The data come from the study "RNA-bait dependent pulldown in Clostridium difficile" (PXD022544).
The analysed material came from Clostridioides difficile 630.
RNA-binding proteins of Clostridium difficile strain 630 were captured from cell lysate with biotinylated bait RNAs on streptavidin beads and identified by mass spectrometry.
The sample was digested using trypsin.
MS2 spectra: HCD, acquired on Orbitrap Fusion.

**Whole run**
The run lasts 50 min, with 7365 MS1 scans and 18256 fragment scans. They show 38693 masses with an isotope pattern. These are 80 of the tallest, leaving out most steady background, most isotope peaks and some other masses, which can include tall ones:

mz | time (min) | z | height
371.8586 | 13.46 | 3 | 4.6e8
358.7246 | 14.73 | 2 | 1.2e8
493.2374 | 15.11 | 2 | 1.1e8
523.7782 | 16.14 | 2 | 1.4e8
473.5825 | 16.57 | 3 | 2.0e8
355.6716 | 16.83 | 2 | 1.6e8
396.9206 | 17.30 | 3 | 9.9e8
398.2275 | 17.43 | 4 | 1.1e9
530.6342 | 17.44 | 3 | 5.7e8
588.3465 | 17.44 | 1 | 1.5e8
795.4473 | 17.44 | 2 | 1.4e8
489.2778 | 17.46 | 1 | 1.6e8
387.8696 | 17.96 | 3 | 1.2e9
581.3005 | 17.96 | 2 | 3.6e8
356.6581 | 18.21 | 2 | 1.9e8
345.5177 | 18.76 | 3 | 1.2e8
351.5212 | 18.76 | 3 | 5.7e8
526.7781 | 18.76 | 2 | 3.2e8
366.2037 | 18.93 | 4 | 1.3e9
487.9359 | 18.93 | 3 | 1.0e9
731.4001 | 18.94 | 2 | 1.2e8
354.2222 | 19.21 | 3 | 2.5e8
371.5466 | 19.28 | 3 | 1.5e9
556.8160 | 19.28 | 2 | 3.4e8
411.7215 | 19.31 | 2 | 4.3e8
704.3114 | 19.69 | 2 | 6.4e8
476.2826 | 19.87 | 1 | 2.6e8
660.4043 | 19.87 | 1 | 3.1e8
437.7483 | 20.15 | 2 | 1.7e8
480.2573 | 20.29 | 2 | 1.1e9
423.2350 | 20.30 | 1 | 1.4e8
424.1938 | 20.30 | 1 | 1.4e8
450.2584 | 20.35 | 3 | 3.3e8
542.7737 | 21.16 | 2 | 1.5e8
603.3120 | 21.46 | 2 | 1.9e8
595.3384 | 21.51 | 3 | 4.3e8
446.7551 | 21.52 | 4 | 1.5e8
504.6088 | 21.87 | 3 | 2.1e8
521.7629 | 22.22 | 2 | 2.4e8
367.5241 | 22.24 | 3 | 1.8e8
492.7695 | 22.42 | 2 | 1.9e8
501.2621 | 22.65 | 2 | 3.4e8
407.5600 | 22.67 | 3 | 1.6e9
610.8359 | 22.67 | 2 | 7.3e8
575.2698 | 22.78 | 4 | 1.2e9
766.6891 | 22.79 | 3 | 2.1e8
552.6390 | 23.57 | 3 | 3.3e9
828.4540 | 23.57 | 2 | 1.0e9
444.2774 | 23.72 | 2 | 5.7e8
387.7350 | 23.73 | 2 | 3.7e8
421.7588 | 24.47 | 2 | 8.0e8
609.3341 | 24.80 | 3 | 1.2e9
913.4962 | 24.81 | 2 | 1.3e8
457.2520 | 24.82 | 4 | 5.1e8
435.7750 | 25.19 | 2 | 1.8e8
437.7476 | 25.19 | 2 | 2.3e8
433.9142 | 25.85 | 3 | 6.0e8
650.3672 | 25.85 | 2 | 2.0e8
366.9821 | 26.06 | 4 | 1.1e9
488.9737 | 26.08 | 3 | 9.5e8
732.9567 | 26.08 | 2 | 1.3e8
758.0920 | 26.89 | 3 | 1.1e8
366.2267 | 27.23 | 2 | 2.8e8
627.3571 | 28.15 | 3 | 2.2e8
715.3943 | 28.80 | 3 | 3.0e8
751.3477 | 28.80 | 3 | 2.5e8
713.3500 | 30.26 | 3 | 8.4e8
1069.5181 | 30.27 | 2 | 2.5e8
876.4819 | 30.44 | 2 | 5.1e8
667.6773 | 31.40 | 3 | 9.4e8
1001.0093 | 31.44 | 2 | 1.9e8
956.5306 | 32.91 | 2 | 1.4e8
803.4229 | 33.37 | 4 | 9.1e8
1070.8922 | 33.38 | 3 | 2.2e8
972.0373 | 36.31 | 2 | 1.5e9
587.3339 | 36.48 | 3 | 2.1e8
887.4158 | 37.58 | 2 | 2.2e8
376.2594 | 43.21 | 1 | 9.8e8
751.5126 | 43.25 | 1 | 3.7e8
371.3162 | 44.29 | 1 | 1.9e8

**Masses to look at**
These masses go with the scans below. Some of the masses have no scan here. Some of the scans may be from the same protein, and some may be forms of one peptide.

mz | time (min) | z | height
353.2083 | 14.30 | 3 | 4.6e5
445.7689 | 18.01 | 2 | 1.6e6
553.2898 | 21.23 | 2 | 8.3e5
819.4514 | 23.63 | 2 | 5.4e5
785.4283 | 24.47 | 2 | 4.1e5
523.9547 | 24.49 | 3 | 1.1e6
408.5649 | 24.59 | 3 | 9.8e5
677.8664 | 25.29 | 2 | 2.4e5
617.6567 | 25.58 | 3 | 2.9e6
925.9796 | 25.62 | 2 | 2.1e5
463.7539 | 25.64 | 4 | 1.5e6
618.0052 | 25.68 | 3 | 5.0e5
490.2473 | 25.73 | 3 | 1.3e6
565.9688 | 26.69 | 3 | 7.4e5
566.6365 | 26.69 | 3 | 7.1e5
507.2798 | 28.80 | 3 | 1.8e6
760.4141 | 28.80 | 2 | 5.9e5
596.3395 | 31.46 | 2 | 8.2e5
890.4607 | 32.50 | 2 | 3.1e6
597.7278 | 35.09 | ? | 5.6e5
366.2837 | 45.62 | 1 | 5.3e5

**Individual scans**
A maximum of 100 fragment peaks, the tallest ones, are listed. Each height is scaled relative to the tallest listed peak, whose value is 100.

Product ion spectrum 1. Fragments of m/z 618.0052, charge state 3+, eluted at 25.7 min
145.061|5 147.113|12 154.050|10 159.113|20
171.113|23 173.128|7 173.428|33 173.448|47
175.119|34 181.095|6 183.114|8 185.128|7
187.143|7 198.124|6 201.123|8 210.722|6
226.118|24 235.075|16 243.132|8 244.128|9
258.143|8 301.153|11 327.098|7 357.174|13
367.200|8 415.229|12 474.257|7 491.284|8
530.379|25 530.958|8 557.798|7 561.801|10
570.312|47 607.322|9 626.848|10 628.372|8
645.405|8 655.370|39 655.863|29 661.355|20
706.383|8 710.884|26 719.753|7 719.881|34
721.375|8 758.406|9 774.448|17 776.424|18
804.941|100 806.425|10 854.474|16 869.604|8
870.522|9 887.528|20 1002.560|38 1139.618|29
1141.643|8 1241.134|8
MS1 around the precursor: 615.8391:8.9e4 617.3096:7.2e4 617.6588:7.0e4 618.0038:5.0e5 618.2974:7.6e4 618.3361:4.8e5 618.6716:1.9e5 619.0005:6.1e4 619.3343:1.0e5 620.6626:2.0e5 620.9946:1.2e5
Interpretation: GSVGLEGIHDIEDKVKR (confidence 99%)
Protein: Endonuclease MutS2 (mutS2, Q189Q3)
Explained peaks:
145.061 b(2)
171.113 GL internal
175.119 y(1)
226.118 b(3)-H2O
243.132 LE internal
244.128 b(3)
301.153 b(4)
357.174 GLEG internal
530.379 y(4)
561.801 y(9)-NH3^2
570.312 y(9)^2
626.848 y(10)^2
628.372 y(5)-NH3
645.405 y(5)
655.370 y(11)^2
710.884 y(12)-H2O^2
719.881 y(12)^2
774.448 y(6)
776.424 y(13)^2
804.941 y(14)^2
854.474 y(15)^2
887.528 y(7)
1002.560 y(8)
1139.618 y(9)

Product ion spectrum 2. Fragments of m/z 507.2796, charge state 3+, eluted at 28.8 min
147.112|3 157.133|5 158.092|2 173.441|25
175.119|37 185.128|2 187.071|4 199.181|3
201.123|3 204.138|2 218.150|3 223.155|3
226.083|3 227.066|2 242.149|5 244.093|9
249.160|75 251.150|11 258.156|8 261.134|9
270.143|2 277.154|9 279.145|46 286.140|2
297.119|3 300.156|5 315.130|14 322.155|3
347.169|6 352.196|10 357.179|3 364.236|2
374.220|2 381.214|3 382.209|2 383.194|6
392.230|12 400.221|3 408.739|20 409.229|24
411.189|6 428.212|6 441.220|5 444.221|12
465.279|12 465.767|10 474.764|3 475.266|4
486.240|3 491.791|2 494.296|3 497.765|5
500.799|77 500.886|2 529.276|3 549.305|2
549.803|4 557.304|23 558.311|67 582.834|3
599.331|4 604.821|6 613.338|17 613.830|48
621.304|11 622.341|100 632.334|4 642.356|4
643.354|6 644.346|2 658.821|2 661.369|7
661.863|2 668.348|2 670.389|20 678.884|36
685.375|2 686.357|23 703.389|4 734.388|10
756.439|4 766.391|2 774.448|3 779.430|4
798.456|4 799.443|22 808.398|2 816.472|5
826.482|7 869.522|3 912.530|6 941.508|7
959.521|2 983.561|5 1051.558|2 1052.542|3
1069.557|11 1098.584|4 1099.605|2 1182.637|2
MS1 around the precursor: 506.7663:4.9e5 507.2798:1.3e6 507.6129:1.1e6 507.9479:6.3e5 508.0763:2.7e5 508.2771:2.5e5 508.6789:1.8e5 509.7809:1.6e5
Interpretation: YLQDAIISLRGDR (confidence 99%)
Protein: Endonuclease MutS2 (mutS2, Q189Q3)
Explained peaks:
157.133 AI-CO internal
158.092 y(1)-NH3
175.119 y(1)
185.128 AI internal
187.071 DA internal
201.123 IS internal
242.149 LQ internal
244.093 QD internal
249.160 a(2)
277.154 b(2)
300.156 DAI internal
315.130 QDA internal
347.169 y(3)
352.196 y(6)^2
357.179 LQD internal
400.221 y(7)-NH3^2
408.739 y(7)^2
428.212 LQDA internal
465.279 y(8)^2
486.240 y(4)-NH3
491.791 y(9)-H2O^2
500.799 y(9)^2
549.305 y(10)-H2O^2
549.803 y(10)-NH3^2
558.311 y(10)^2
599.331 y(5)-NH3
613.338 y(11)-H2O^2
613.830 y(11)-NH3^2
622.341 y(11)^2
678.884 y(12)^2
685.375 y(6)-H2O
686.357 b(6)-H2O
703.389 y(6)
798.456 y(7)-H2O
816.472 y(7)
912.530 y(8)-NH3
983.561 y(9)-NH3
1098.584 y(10)-NH3

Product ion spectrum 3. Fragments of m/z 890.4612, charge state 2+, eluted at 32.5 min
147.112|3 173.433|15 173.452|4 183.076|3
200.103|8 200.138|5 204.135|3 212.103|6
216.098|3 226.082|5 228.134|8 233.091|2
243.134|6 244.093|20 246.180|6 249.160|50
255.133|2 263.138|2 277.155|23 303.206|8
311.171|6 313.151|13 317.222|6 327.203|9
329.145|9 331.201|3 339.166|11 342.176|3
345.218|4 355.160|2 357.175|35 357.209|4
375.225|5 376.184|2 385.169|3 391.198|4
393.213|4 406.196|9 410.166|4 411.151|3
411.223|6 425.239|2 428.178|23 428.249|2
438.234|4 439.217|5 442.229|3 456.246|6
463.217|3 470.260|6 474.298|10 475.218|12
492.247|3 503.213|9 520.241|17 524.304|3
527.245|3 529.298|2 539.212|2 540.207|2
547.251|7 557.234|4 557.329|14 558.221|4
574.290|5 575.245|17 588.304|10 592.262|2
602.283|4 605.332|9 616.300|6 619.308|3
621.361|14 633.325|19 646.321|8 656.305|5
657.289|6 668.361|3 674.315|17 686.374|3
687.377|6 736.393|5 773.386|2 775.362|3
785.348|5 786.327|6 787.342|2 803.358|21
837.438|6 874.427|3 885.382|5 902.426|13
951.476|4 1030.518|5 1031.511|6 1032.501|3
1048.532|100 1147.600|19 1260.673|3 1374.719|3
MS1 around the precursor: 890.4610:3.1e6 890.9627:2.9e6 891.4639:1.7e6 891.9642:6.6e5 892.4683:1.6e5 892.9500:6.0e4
Interpretation: YIENLVPNTDFVEVK (confidence 99%)
Protein: Endonuclease MutS2 (mutS2, Q189Q3)
Explained peaks:
147.112 y(1)
246.180 y(2)
249.160 a(2)
277.155 b(2)
311.171 VPN internal
313.151 PNT internal
327.203 NLV internal
339.166 IEN-H2O internal
357.175 IEN internal
357.209 y(3)-H2O
375.225 y(3)
376.184 FVE internal
406.196 b(3)
428.178 PNTD internal
456.246 ENLV internal
463.217 TDFV internal
470.260 IENL internal
474.298 y(4)
492.247 a(4)
503.213 b(4)-NH3
520.241 b(4)
575.245 PNTDF internal
605.332 a(5)
616.300 b(5)-NH3
621.361 y(5)
633.325 b(5)
674.315 PNTDFV internal
736.393 y(6)
837.438 y(7)
951.476 y(8)
1030.518 y(9)-H2O
1031.511 y(9)-NH3
1048.532 y(9)
1147.600 y(10)
1260.673 y(11)
1374.719 y(12)

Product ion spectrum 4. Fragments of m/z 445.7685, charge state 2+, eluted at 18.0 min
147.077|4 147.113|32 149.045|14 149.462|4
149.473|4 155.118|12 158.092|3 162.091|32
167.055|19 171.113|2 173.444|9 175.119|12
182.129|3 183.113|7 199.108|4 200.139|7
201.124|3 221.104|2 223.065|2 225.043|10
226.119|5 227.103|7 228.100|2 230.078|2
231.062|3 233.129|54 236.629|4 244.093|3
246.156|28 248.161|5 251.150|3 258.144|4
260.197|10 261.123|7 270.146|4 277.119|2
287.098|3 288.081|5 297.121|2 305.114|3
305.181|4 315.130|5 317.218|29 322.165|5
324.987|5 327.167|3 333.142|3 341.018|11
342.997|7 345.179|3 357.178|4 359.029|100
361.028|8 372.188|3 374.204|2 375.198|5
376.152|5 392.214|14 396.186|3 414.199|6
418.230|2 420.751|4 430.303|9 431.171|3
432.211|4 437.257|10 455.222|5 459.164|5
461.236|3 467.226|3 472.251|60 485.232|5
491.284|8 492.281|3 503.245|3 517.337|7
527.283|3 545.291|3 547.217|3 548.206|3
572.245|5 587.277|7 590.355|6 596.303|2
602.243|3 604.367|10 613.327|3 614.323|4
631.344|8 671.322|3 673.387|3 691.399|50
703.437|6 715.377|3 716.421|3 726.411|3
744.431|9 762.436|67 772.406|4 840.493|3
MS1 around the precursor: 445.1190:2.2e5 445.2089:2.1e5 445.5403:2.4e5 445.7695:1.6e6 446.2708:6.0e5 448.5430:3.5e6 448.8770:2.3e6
Interpretation: KASSSLGLK (confidence 99%)
Protein: Endonuclease MutS2 (mutS2, Q189Q3)
Explained peaks:
147.113 y(1)
182.129 b(2)-H2O
183.113 b(2)-NH3
200.139 b(2)
258.144 SLG internal
260.197 y(2)
270.146 b(3)-NH3
317.218 y(3)
333.142 ASSS internal
345.179 SSLG internal
357.178 b(4)-NH3
374.204 b(4)
430.303 y(4)
437.257 parent-NH3^2
461.236 b(5)
517.337 y(5)
604.367 y(6)
613.327 b(7)-H2O
631.344 b(7)
673.387 y(7)-H2O
691.399 y(7)
726.411 b(8)-H2O
744.431 b(8)
762.436 y(8)

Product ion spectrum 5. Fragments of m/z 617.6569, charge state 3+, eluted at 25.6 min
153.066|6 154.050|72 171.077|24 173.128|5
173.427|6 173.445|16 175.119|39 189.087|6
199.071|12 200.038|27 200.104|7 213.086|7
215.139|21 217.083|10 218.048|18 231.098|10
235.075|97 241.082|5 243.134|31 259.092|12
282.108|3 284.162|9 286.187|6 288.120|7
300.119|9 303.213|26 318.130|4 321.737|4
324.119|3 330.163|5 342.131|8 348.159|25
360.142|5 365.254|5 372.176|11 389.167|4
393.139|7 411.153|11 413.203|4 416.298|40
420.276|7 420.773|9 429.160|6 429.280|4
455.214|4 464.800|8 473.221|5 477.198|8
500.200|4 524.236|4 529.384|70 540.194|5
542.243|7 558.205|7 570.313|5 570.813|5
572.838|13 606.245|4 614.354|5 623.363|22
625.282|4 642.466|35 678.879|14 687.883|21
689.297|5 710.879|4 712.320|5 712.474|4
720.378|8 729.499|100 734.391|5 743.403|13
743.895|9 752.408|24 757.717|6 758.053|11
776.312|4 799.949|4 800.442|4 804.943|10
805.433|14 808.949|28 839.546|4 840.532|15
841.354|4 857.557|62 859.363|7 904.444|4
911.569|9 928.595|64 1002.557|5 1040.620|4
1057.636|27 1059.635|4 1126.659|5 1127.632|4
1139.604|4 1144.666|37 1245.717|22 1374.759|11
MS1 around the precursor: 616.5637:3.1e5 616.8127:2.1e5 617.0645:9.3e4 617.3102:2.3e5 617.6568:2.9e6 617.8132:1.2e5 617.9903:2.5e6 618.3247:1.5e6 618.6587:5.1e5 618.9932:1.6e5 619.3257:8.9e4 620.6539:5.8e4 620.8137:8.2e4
Interpretation: SM(ox)LEETSEAQSIIIKR (confidence 99%)
Protein: Endonuclease MutS2 (mutS2, Q189Q3)
Explained peaks:
171.077 b(2)-CH4SO
175.119 y(1)
189.087 TS internal
199.071 SE-H2O internal
200.104 AQ internal
213.086 ET-H2O internal
215.139 LE-CO internal
217.083 SE internal
231.098 ET internal
235.075 b(2)
241.082 EE-H2O internal
243.134 LE internal
259.092 EE internal
284.162 b(3)-CH4SO
286.187 y(2)-NH3
288.120 SEA internal
300.119 ETS-H2O internal
303.213 y(2)
318.130 ETS internal
321.737 y(5)^2
342.131 EET-H2O internal
348.159 b(3)
360.142 EET internal
365.254 y(6)^2
372.176 LEE internal
389.167 TSEA internal
413.203 b(4)-CH4SO
416.298 y(3)
420.276 y(7)-H2O^2
420.773 y(7)-NH3^2
429.280 y(7)^2
464.800 y(8)^2
473.221 LEET internal
477.198 b(4)
529.384 y(4)
542.243 b(5)-CH4SO
572.838 y(10)^2
606.245 b(5)
614.354 y(11)-H2O^2
623.363 y(11)^2
642.466 y(5)
678.879 y(12)-H2O^2
687.883 y(12)^2
712.474 y(6)-NH3
729.499 y(6)
743.403 y(13)-H2O^2
743.895 y(13)-NH3^2
752.408 y(13)^2
776.312 b(7)-H2O
799.949 y(14)-H2O^2
808.949 y(14)^2
839.546 y(7)-H2O
840.532 y(7)-NH3
857.557 y(7)
859.363 b(8)-CH4SO
911.569 y(8)-NH3
928.595 y(8)
1040.620 y(9)-NH3
1057.636 y(9)
1126.659 y(10)-H2O
1127.632 y(10)-NH3
1144.666 y(10)
1245.717 y(11)
1374.759 y(12)

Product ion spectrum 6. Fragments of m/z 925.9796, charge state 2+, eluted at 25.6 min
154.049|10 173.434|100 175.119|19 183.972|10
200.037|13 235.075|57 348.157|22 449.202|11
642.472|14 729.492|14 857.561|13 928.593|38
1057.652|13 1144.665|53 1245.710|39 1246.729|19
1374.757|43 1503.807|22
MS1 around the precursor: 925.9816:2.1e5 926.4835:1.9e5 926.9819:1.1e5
The same neutral mass as scan 5, at another charge and at about the same time. The peaks in common include that scan's y(5), y(6), y(7), y(8), y(9), y(10), y(11) and y(12).
Interpretation: SM(ox)LEETSEAQSIIIKR (confidence 99%)
Protein: Endonuclease MutS2 (mutS2, Q189Q3)
Explained peaks:
175.119 y(1)
235.075 b(2)
348.157 b(3)
642.472 y(5)
729.492 y(6)
857.561 y(7)
928.593 y(8)
1057.652 y(9)
1144.665 y(10)
1245.710 y(11)
1374.757 y(12)
1503.807 y(13)

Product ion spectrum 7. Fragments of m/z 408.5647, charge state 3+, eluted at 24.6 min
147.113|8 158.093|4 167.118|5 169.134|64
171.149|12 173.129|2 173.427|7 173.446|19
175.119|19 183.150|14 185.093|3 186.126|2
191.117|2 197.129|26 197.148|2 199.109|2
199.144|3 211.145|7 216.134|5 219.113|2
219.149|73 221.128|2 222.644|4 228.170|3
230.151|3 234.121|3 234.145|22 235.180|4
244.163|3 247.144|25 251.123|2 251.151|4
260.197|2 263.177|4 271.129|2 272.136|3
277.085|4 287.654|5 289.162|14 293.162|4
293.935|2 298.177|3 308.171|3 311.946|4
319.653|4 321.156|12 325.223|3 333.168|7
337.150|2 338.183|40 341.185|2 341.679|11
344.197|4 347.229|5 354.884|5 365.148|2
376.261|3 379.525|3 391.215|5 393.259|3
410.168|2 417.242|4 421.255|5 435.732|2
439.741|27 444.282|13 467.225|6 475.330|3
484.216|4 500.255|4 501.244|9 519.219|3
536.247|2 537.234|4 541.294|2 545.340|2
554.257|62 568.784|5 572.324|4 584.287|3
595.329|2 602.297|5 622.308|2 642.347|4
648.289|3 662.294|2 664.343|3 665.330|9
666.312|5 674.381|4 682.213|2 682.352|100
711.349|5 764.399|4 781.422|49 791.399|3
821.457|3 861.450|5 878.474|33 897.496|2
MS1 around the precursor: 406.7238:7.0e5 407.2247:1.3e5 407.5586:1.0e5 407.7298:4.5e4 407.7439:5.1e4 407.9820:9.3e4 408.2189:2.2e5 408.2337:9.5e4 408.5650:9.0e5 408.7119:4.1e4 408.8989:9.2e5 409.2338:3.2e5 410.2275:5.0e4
Interpretation: FVVPVKSEYR (confidence 99%)
Protein: Endonuclease MutS2 (mutS2, Q189Q3)
Explained peaks:
158.093 y(1)-NH3
169.134 VP-CO internal
171.149 VV-CO internal
175.119 y(1)
197.129 VP internal
199.144 VV internal
216.134 KS internal
219.149 a(2)
228.170 VK internal
247.144 b(2)
321.156 y(2)-NH3
325.223 PVK internal
333.168 y(5)-NH3^2
338.183 y(2)
341.679 y(5)^2
391.215 y(6)^2
439.741 y(7)^2
467.225 y(3)
536.247 y(4)-H2O
537.234 y(4)-NH3
554.257 y(4)
664.343 y(5)-H2O
665.330 y(5)-NH3
682.352 y(5)
764.399 y(6)-NH3
781.422 y(6)
861.450 y(7)-NH3
878.474 y(7)

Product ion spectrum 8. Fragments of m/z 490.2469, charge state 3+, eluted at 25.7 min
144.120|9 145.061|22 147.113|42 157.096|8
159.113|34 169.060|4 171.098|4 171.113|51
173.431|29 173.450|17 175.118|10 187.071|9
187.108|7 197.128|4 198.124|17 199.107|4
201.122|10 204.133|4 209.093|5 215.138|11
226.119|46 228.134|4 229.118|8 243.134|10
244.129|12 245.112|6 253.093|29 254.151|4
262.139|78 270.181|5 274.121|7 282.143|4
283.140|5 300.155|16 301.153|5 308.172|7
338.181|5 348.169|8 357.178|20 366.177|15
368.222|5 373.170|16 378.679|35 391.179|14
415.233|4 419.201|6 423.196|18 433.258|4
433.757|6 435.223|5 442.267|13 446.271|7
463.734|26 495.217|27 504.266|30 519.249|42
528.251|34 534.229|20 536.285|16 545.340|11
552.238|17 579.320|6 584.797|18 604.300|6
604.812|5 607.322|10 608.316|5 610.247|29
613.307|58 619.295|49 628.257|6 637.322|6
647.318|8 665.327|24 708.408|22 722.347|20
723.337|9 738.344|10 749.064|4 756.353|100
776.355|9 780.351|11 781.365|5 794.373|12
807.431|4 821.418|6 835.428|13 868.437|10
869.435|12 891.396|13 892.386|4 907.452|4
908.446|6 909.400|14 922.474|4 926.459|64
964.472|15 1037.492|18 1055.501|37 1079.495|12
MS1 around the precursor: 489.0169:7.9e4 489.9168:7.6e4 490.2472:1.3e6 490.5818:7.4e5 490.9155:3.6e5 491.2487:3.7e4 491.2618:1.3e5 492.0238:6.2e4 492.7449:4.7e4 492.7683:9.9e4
Compared with scan 1, the neutral mass is about 383.27 Da lighter. Recurring here: that scan's b(2), b(3) and b(4). Shifted by that mass, divided by the ion's charge: scan 1's y(6) to 391.179 (y(3) here), y(7) to 504.266 (y(4) here), y(8) to 619.295 (y(5) here), y(9) to 756.353 (y(6) here), y(9)^2 to 378.679 (y(6)^2 here).
Interpretation: GSVGLEGIHDIEDK (confidence 99%)
Protein: Endonuclease MutS2 (mutS2, Q189Q3)
Explained peaks:
145.061 b(2)
147.113 y(1)
157.096 VG internal
159.113 SV-CO internal
169.060 EG-H2O internal
171.113 GL internal
187.071 EG internal
187.108 SV internal
201.122 DI-CO internal
215.138 LE-CO internal
226.119 b(3)-H2O
229.118 DI internal
243.134 LE internal
244.129 b(3)
245.112 y(2)-NH3
253.093 HD internal
262.139 y(2)
270.181 VGL internal
282.143 GLE-H2O internal
283.140 b(4)-H2O
300.155 GLE internal
301.153 b(4)
308.172 GIH internal
357.178 GLEG internal
366.177 IHD internal
373.170 y(3)-H2O
378.679 y(6)^2
391.179 y(3)
423.196 GIHD internal
435.223 y(7)^2
463.734 y(8)^2
495.217 HDIE internal
504.266 y(4)
519.249 y(9)-H2O^2
528.251 y(9)^2
584.797 y(10)^2
604.300 b(12)^2
613.307 y(11)^2
619.295 y(5)
738.344 y(6)-H2O
756.353 y(6)
869.435 y(7)
908.446 y(8)-H2O
926.459 y(8)
1037.492 y(9)-H2O
1055.501 y(9)

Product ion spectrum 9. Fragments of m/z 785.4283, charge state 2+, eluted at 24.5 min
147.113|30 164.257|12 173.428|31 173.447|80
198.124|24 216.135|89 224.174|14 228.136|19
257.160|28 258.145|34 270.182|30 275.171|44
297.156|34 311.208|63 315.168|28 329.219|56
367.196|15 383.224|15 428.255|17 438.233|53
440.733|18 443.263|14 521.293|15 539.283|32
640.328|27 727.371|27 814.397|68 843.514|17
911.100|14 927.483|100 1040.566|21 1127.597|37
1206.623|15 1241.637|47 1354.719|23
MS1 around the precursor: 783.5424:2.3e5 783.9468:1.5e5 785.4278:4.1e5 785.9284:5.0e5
Interpretation: SKLNSIISSTTYQK (confidence 99%)
Protein: Endonuclease MutS2 (mutS2, Q189Q3)
Explained peaks:
147.113 y(1)
198.124 b(2)-H2O
216.135 b(2)
228.136 LN internal
257.160 y(2)-H2O
258.145 y(2)-NH3
275.171 y(2)
297.156 LNS-H2O internal
311.208 b(3)-H2O
315.168 LNS internal
329.219 b(3)
438.233 y(3)
443.263 b(4)
539.283 y(4)
640.328 y(5)
727.371 y(6)
814.397 y(7)
927.483 y(8)
1040.566 y(9)
1127.597 y(10)
1241.637 y(11)
1354.719 y(12)

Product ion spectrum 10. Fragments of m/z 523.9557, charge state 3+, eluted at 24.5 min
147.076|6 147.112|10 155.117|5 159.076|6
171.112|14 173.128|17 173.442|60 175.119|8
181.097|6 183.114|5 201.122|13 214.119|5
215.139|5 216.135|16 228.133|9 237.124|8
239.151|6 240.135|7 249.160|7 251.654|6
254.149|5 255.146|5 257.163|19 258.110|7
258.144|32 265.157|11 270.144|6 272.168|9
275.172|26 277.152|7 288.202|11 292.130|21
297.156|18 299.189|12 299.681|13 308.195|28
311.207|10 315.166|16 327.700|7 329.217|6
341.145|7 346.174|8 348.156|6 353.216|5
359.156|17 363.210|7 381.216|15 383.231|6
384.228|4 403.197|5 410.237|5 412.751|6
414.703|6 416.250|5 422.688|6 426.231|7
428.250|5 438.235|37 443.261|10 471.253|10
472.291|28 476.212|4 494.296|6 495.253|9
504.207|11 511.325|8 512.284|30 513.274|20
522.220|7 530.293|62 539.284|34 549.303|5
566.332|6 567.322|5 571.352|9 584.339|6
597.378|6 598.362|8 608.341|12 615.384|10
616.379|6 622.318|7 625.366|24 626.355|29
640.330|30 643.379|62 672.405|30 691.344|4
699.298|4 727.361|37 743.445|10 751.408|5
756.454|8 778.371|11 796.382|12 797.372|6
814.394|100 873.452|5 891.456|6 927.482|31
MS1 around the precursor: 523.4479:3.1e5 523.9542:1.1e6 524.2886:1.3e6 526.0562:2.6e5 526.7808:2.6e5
Same neutral mass as scan 9, at another charge and at about the same time. Recurring here: scan 9's y(1), y(2), y(3), y(4), y(5), y(6), y(7) and y(8).
Interpretation: SKLNSIISSTTYQK (confidence 99%)
Protein: Endonuclease MutS2 (mutS2, Q189Q3)
Explained peaks:
147.112 y(1)
173.128 SI-CO internal
183.114 SI-H2O internal
201.122 SI internal
216.135 b(2)
228.133 LN internal
257.163 y(2)-H2O
258.144 y(2)-NH3
270.144 y(4)^2
275.172 y(2)
292.130 YQ internal
297.156 LNS-H2O internal
311.207 b(3)-H2O
315.166 LNS internal
329.217 b(3)
426.231 b(4)-NH3
428.250 LNSI internal
438.235 y(3)
443.261 b(4)
512.284 b(5)-H2O
513.274 b(5)-NH3
530.293 b(5)
539.284 y(4)
615.384 a(6)
622.318 y(5)-H2O
625.366 b(6)-H2O
626.355 b(6)-NH3
640.330 y(5)
643.379 b(6)
727.361 y(6)
756.454 b(7)
796.382 y(7)-H2O
797.372 y(7)-NH3
814.394 y(7)
927.482 y(8)

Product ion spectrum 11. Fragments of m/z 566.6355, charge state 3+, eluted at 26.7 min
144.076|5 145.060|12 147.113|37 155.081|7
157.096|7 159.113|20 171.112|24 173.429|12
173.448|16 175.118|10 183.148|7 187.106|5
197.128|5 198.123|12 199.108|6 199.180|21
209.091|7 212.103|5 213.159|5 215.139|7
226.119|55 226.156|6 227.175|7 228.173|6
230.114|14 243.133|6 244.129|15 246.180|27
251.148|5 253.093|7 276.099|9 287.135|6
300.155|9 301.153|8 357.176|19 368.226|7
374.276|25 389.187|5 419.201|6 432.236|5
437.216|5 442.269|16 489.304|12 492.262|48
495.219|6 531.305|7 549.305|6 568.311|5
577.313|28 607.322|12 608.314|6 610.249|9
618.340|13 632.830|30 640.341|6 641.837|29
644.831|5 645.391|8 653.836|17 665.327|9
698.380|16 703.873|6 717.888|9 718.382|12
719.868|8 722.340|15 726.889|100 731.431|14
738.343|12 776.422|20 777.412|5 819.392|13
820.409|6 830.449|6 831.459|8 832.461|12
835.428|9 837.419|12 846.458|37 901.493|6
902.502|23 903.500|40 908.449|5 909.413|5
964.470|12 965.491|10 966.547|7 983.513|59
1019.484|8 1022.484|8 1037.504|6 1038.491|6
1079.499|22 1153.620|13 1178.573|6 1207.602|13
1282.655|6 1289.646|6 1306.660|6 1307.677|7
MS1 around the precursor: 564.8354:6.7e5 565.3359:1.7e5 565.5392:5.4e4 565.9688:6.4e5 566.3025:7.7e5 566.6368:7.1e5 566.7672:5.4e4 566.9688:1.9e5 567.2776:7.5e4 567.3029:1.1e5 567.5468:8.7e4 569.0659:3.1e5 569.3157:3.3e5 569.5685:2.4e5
Interpretation: GSVGLEGIHDIEDKVK via the M+2 peak (confidence 99%)
Protein: Endonuclease MutS2 (mutS2, Q189Q3)
Explained peaks:
145.060 b(2)
147.113 y(1)
157.096 VG internal
159.113 SV-CO internal
171.112 GL internal
187.106 SV internal
215.139 LE-CO internal
226.119 b(3)-H2O
243.133 LE internal
244.129 b(3)
246.180 y(2)
251.148 IH internal
253.093 HD internal
300.155 GLE internal
301.153 b(4)
357.176 GLEG internal
374.276 y(3)
437.216 EGIH internal
489.304 y(4)
492.262 y(8)^2
495.219 HDIE internal
568.311 y(10)-H2O^2
577.313 y(10)^2
618.340 y(5)
632.830 y(11)-H2O^2
641.837 y(11)^2
698.380 y(12)^2
717.888 y(13)-H2O^2
718.382 y(13)-NH3^2
726.889 y(13)^2
731.431 y(6)
776.422 y(14)^2
846.458 y(7)
983.513 y(8)
1153.620 y(10)
1207.602 b(12)
1282.655 y(11)

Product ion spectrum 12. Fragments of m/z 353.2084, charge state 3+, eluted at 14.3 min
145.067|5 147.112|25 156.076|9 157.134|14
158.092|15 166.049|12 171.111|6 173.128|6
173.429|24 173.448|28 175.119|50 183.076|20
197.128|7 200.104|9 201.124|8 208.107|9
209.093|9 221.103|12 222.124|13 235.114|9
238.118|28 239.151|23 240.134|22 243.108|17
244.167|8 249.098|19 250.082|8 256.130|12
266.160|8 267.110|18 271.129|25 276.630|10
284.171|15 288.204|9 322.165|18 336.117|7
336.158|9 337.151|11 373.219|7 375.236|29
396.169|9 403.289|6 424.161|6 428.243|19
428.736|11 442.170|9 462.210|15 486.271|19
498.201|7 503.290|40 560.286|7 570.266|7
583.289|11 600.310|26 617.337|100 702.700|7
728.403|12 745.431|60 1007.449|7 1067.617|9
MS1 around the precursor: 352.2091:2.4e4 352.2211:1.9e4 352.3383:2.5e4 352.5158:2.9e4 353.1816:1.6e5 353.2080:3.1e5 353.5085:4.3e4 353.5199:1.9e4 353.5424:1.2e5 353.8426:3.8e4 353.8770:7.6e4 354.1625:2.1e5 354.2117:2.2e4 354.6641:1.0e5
Interpretation: IAQKNQSIR (confidence 99%)
Protein: Endonuclease MutS2 (mutS2, Q189Q3)
Explained peaks:
157.134 a(2)
158.092 y(1)-NH3
173.128 SI-CO internal
175.119 y(1)
200.104 AQ internal
201.124 SI internal
243.108 NQ internal
288.204 y(2)
373.219 y(6)^2
375.236 y(3)
428.243 y(7)-H2O^2
428.736 y(7)-NH3^2
486.271 y(4)-NH3
503.290 y(4)
600.310 y(5)-NH3
617.337 y(5)
728.403 y(6)-NH3
745.431 y(6)

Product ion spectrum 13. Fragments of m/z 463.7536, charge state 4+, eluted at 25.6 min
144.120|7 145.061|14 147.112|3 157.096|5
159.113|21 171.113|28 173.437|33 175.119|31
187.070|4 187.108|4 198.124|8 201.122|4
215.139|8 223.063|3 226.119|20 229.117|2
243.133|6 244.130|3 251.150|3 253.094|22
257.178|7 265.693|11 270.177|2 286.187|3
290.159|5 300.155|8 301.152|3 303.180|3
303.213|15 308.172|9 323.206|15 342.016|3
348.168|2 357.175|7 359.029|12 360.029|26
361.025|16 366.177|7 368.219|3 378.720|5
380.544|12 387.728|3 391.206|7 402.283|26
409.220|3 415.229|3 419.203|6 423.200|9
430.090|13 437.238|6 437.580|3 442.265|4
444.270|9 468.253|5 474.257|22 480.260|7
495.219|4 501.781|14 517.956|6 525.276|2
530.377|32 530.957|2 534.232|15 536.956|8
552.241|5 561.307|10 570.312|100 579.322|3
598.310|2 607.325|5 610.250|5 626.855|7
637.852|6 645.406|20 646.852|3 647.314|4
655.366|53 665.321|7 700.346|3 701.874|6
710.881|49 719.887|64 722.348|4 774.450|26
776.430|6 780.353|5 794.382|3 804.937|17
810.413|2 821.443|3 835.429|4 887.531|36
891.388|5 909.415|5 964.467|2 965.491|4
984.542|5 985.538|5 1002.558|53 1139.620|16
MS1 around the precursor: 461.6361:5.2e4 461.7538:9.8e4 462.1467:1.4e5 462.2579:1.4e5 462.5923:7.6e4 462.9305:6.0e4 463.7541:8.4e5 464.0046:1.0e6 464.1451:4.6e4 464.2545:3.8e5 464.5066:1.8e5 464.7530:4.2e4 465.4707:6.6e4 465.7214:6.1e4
Same neutral mass as scan 1, at another charge and at about the same time. Recurring here: that scan's y(8), y(9), y(9)^2, y(10)^2, y(11)^2, y(12)^2, y(13)^2 and y(14)^2.
Interpretation: GSVGLEGIHDIEDKVKR (confidence 99%)
Protein: Endonuclease MutS2 (mutS2, Q189Q3)
Explained peaks:
145.061 b(2)
157.096 VG internal
159.113 SV-CO internal
171.113 GL internal
175.119 y(1)
187.070 EG internal
187.108 SV internal
201.122 DI-CO internal
215.139 LE-CO internal
226.119 b(3)-H2O
229.117 DI internal
243.133 LE internal
244.130 b(3)
251.150 IH internal
253.094 HD internal
257.178 y(4)-NH3^2
265.693 y(4)^2
286.187 y(2)-NH3
300.155 GLE internal
301.152 b(4)
303.213 y(2)
308.172 GIH internal
323.206 y(5)^2
357.175 GLEG internal
366.177 IHD internal
378.720 y(6)-H2O^2
380.544 y(9)^3
387.728 y(6)^2
402.283 y(3)
423.200 GIHD internal
444.270 y(7)^2
480.260 y(12)^3
495.219 HDIE internal
501.781 y(8)^2
517.956 y(13)^3
530.377 y(4)
561.307 y(9)-H2O^2
570.312 y(9)^2
626.855 y(10)^2
645.406 y(5)
646.852 y(11)-NH3^2
655.366 y(11)^2
710.881 y(12)-H2O^2
719.887 y(12)^2
774.450 y(6)
776.430 y(13)^2
804.937 y(14)^2
887.531 y(7)
984.542 y(8)-H2O
985.538 y(8)-NH3
1002.558 y(8)
1139.620 y(9)

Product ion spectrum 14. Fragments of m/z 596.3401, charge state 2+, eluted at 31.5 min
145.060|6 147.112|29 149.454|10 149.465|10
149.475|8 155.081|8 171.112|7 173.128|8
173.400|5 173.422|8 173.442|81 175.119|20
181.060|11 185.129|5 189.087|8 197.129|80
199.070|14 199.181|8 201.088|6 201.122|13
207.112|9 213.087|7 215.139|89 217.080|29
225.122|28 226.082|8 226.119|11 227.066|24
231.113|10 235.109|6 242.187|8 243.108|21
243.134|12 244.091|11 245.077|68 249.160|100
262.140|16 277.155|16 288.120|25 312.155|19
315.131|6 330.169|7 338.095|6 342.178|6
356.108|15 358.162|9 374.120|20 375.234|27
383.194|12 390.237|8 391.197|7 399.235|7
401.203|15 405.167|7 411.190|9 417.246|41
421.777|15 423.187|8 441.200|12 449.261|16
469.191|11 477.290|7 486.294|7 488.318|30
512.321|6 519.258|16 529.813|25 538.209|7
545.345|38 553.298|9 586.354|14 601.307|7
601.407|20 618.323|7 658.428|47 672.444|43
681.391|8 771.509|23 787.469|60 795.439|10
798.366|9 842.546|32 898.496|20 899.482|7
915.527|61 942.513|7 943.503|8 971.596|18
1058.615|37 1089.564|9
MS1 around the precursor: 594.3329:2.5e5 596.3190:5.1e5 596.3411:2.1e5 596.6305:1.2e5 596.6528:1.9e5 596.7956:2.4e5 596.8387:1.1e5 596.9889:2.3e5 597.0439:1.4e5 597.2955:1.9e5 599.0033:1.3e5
Against scan 2, the neutral mass is about 328.15 Da lighter. Shared peaks include scan 2's b(2) and y(1). Moved by the same mass: that scan's y(6) to 375.234 (y(3) here), y(7) to 488.318 (y(4) here).
Interpretation: YLQDAIISLR (confidence 99%)
Protein: Endonuclease MutS2 (mutS2, Q189Q3)
Explained peaks:
175.119 y(1)
249.160 a(2)
277.155 b(2)
315.131 QDA internal
375.234 y(3)
449.261 y(8)-H2O^2
488.318 y(4)
601.407 y(5)
672.444 y(6)
787.469 y(7)
898.496 y(8)-NH3
915.527 y(8)
Further peaks fit a co-eluting peptide: ELEDELSEAILKGNVK (3+), giving y(1) 147.112, b(2) 243.134, y(4) 417.246, y(5) 545.345, y(6) 658.428, y(7) 771.509, y(8) 842.546, y(9) 971.596, y(10) 1058.615

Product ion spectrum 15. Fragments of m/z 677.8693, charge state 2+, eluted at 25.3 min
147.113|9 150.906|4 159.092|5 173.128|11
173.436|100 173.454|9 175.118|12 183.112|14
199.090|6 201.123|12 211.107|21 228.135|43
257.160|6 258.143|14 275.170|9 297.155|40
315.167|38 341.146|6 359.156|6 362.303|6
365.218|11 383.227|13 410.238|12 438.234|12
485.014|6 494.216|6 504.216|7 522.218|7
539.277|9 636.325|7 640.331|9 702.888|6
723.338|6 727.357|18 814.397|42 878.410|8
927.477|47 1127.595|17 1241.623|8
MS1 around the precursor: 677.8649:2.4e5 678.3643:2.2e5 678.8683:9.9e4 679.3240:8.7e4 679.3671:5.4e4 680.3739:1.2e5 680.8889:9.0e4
Against scan 9, the neutral mass is about 215.12 Da lighter. Shared peaks include that scan's y(3), y(4), y(5), y(6), y(7), y(8), y(10) and y(11).
Interpretation: LNSIISSTTYQK (confidence 90%)
Protein: Endonuclease MutS2 (mutS2, Q189Q3)
Explained peaks:
147.113 y(1)
173.128 SI-CO internal
183.112 SI-H2O internal
201.123 SI internal
211.107 b(2)-NH3
228.135 b(2)
257.160 y(2)-H2O
258.143 y(2)-NH3
275.170 y(2)
297.155 b(3)-H2O
315.167 b(3)
410.238 b(4)-H2O
438.234 y(3)
539.277 y(4)
640.331 y(5)
727.357 y(6)
814.397 y(7)
927.477 y(8)
1127.595 y(10)
1241.623 y(11)

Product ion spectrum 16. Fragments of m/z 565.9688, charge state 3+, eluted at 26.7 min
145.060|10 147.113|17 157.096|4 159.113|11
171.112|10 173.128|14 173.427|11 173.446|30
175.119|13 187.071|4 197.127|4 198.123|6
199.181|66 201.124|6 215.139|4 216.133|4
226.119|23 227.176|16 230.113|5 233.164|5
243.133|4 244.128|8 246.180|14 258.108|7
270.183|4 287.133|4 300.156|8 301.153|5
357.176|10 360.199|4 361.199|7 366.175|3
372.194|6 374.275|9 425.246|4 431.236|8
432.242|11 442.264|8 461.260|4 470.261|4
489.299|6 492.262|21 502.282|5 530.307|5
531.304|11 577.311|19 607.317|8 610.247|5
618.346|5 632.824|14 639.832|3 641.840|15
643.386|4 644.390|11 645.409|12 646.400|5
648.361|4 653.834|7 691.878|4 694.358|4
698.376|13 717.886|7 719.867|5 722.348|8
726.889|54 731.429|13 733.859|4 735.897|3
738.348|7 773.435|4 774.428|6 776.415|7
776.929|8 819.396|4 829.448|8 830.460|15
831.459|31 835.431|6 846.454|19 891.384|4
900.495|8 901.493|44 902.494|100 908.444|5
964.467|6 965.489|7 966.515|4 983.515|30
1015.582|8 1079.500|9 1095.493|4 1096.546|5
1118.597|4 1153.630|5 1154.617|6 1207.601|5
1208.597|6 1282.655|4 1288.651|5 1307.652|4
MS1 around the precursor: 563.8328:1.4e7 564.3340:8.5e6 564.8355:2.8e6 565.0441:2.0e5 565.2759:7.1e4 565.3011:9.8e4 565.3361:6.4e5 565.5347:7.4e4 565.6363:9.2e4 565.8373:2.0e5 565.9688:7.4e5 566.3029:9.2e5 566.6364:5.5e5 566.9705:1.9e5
Compared with scan 13, the neutral mass is about 156.10 Da lighter. Recurring here: scan 13's b(2), b(3) and b(4). Moved by the same mass: scan 13's y(2) to 147.113 (y(1) here), y(3) to 246.180 (y(2) here), y(4) to 374.275 (y(3) here), y(5) to 489.299 (y(4) here), y(6) to 618.346 (y(5) here).
Interpretation: GSVGLEGIHDIEDKVK (confidence 99%)
Protein: Endonuclease MutS2 (mutS2, Q189Q3)
Explained peaks:
145.060 b(2)
147.113 y(1)
216.133 a(3)
226.119 b(3)-H2O
244.128 b(3)
246.180 y(2)
270.183 VGL internal
300.156 GLE internal
301.153 b(4)
357.176 GLEG internal
366.175 IHD internal
374.275 y(3)
489.299 y(4)
492.262 y(8)^2
577.311 y(10)^2
618.346 y(5)
632.824 y(11)-H2O^2
641.840 y(11)^2
698.376 y(12)^2
717.886 y(13)-H2O^2
726.889 y(13)^2
731.429 y(6)
776.415 y(14)^2
846.454 y(7)
965.489 y(8)-H2O
983.515 y(8)
1153.630 y(10)
1207.601 b(12)
1208.597 b(12) isotope
1282.655 y(11)

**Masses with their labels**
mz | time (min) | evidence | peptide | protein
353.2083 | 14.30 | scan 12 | IAQKNQSIR | mutS2
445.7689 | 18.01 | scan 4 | KASSSLGLK | mutS2
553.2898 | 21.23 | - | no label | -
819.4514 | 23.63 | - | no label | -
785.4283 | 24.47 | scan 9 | SKLNSIISSTTYQK | mutS2
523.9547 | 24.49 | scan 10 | SKLNSIISSTTYQK | mutS2
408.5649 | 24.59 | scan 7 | FVVPVKSEYR | mutS2
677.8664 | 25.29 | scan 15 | LNSIISSTTYQK | mutS2
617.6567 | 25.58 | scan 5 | SM(ox)LEETSEAQSIIIKR | mutS2
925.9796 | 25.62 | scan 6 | SM(ox)LEETSEAQSIIIKR | mutS2
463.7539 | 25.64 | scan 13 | GSVGLEGIHDIEDKVKR | mutS2
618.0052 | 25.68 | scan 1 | GSVGLEGIHDIEDKVKR | mutS2
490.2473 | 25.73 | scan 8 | GSVGLEGIHDIEDK | mutS2
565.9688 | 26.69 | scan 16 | GSVGLEGIHDIEDKVK | mutS2
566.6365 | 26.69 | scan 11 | GSVGLEGIHDIEDKVK via the M+2 peak | mutS2
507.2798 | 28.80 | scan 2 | YLQDAIISLRGDR | mutS2
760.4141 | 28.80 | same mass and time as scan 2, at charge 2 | YLQDAIISLRGDR | mutS2
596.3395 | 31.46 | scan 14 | YLQDAIISLR | mutS2
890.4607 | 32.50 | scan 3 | YIENLVPNTDFVEVK | mutS2
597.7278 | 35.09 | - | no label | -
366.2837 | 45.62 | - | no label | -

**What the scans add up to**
- Scans 1, 2, 3, 4, 5, 6, 7, 8, 9, 10, 11, 12, 13, 14, 15 and 16: 12 peptides of Endonuclease MutS2 (mutS2, Q189Q3). These scans cover residues 21-77 and 161-206 of its 792 residues.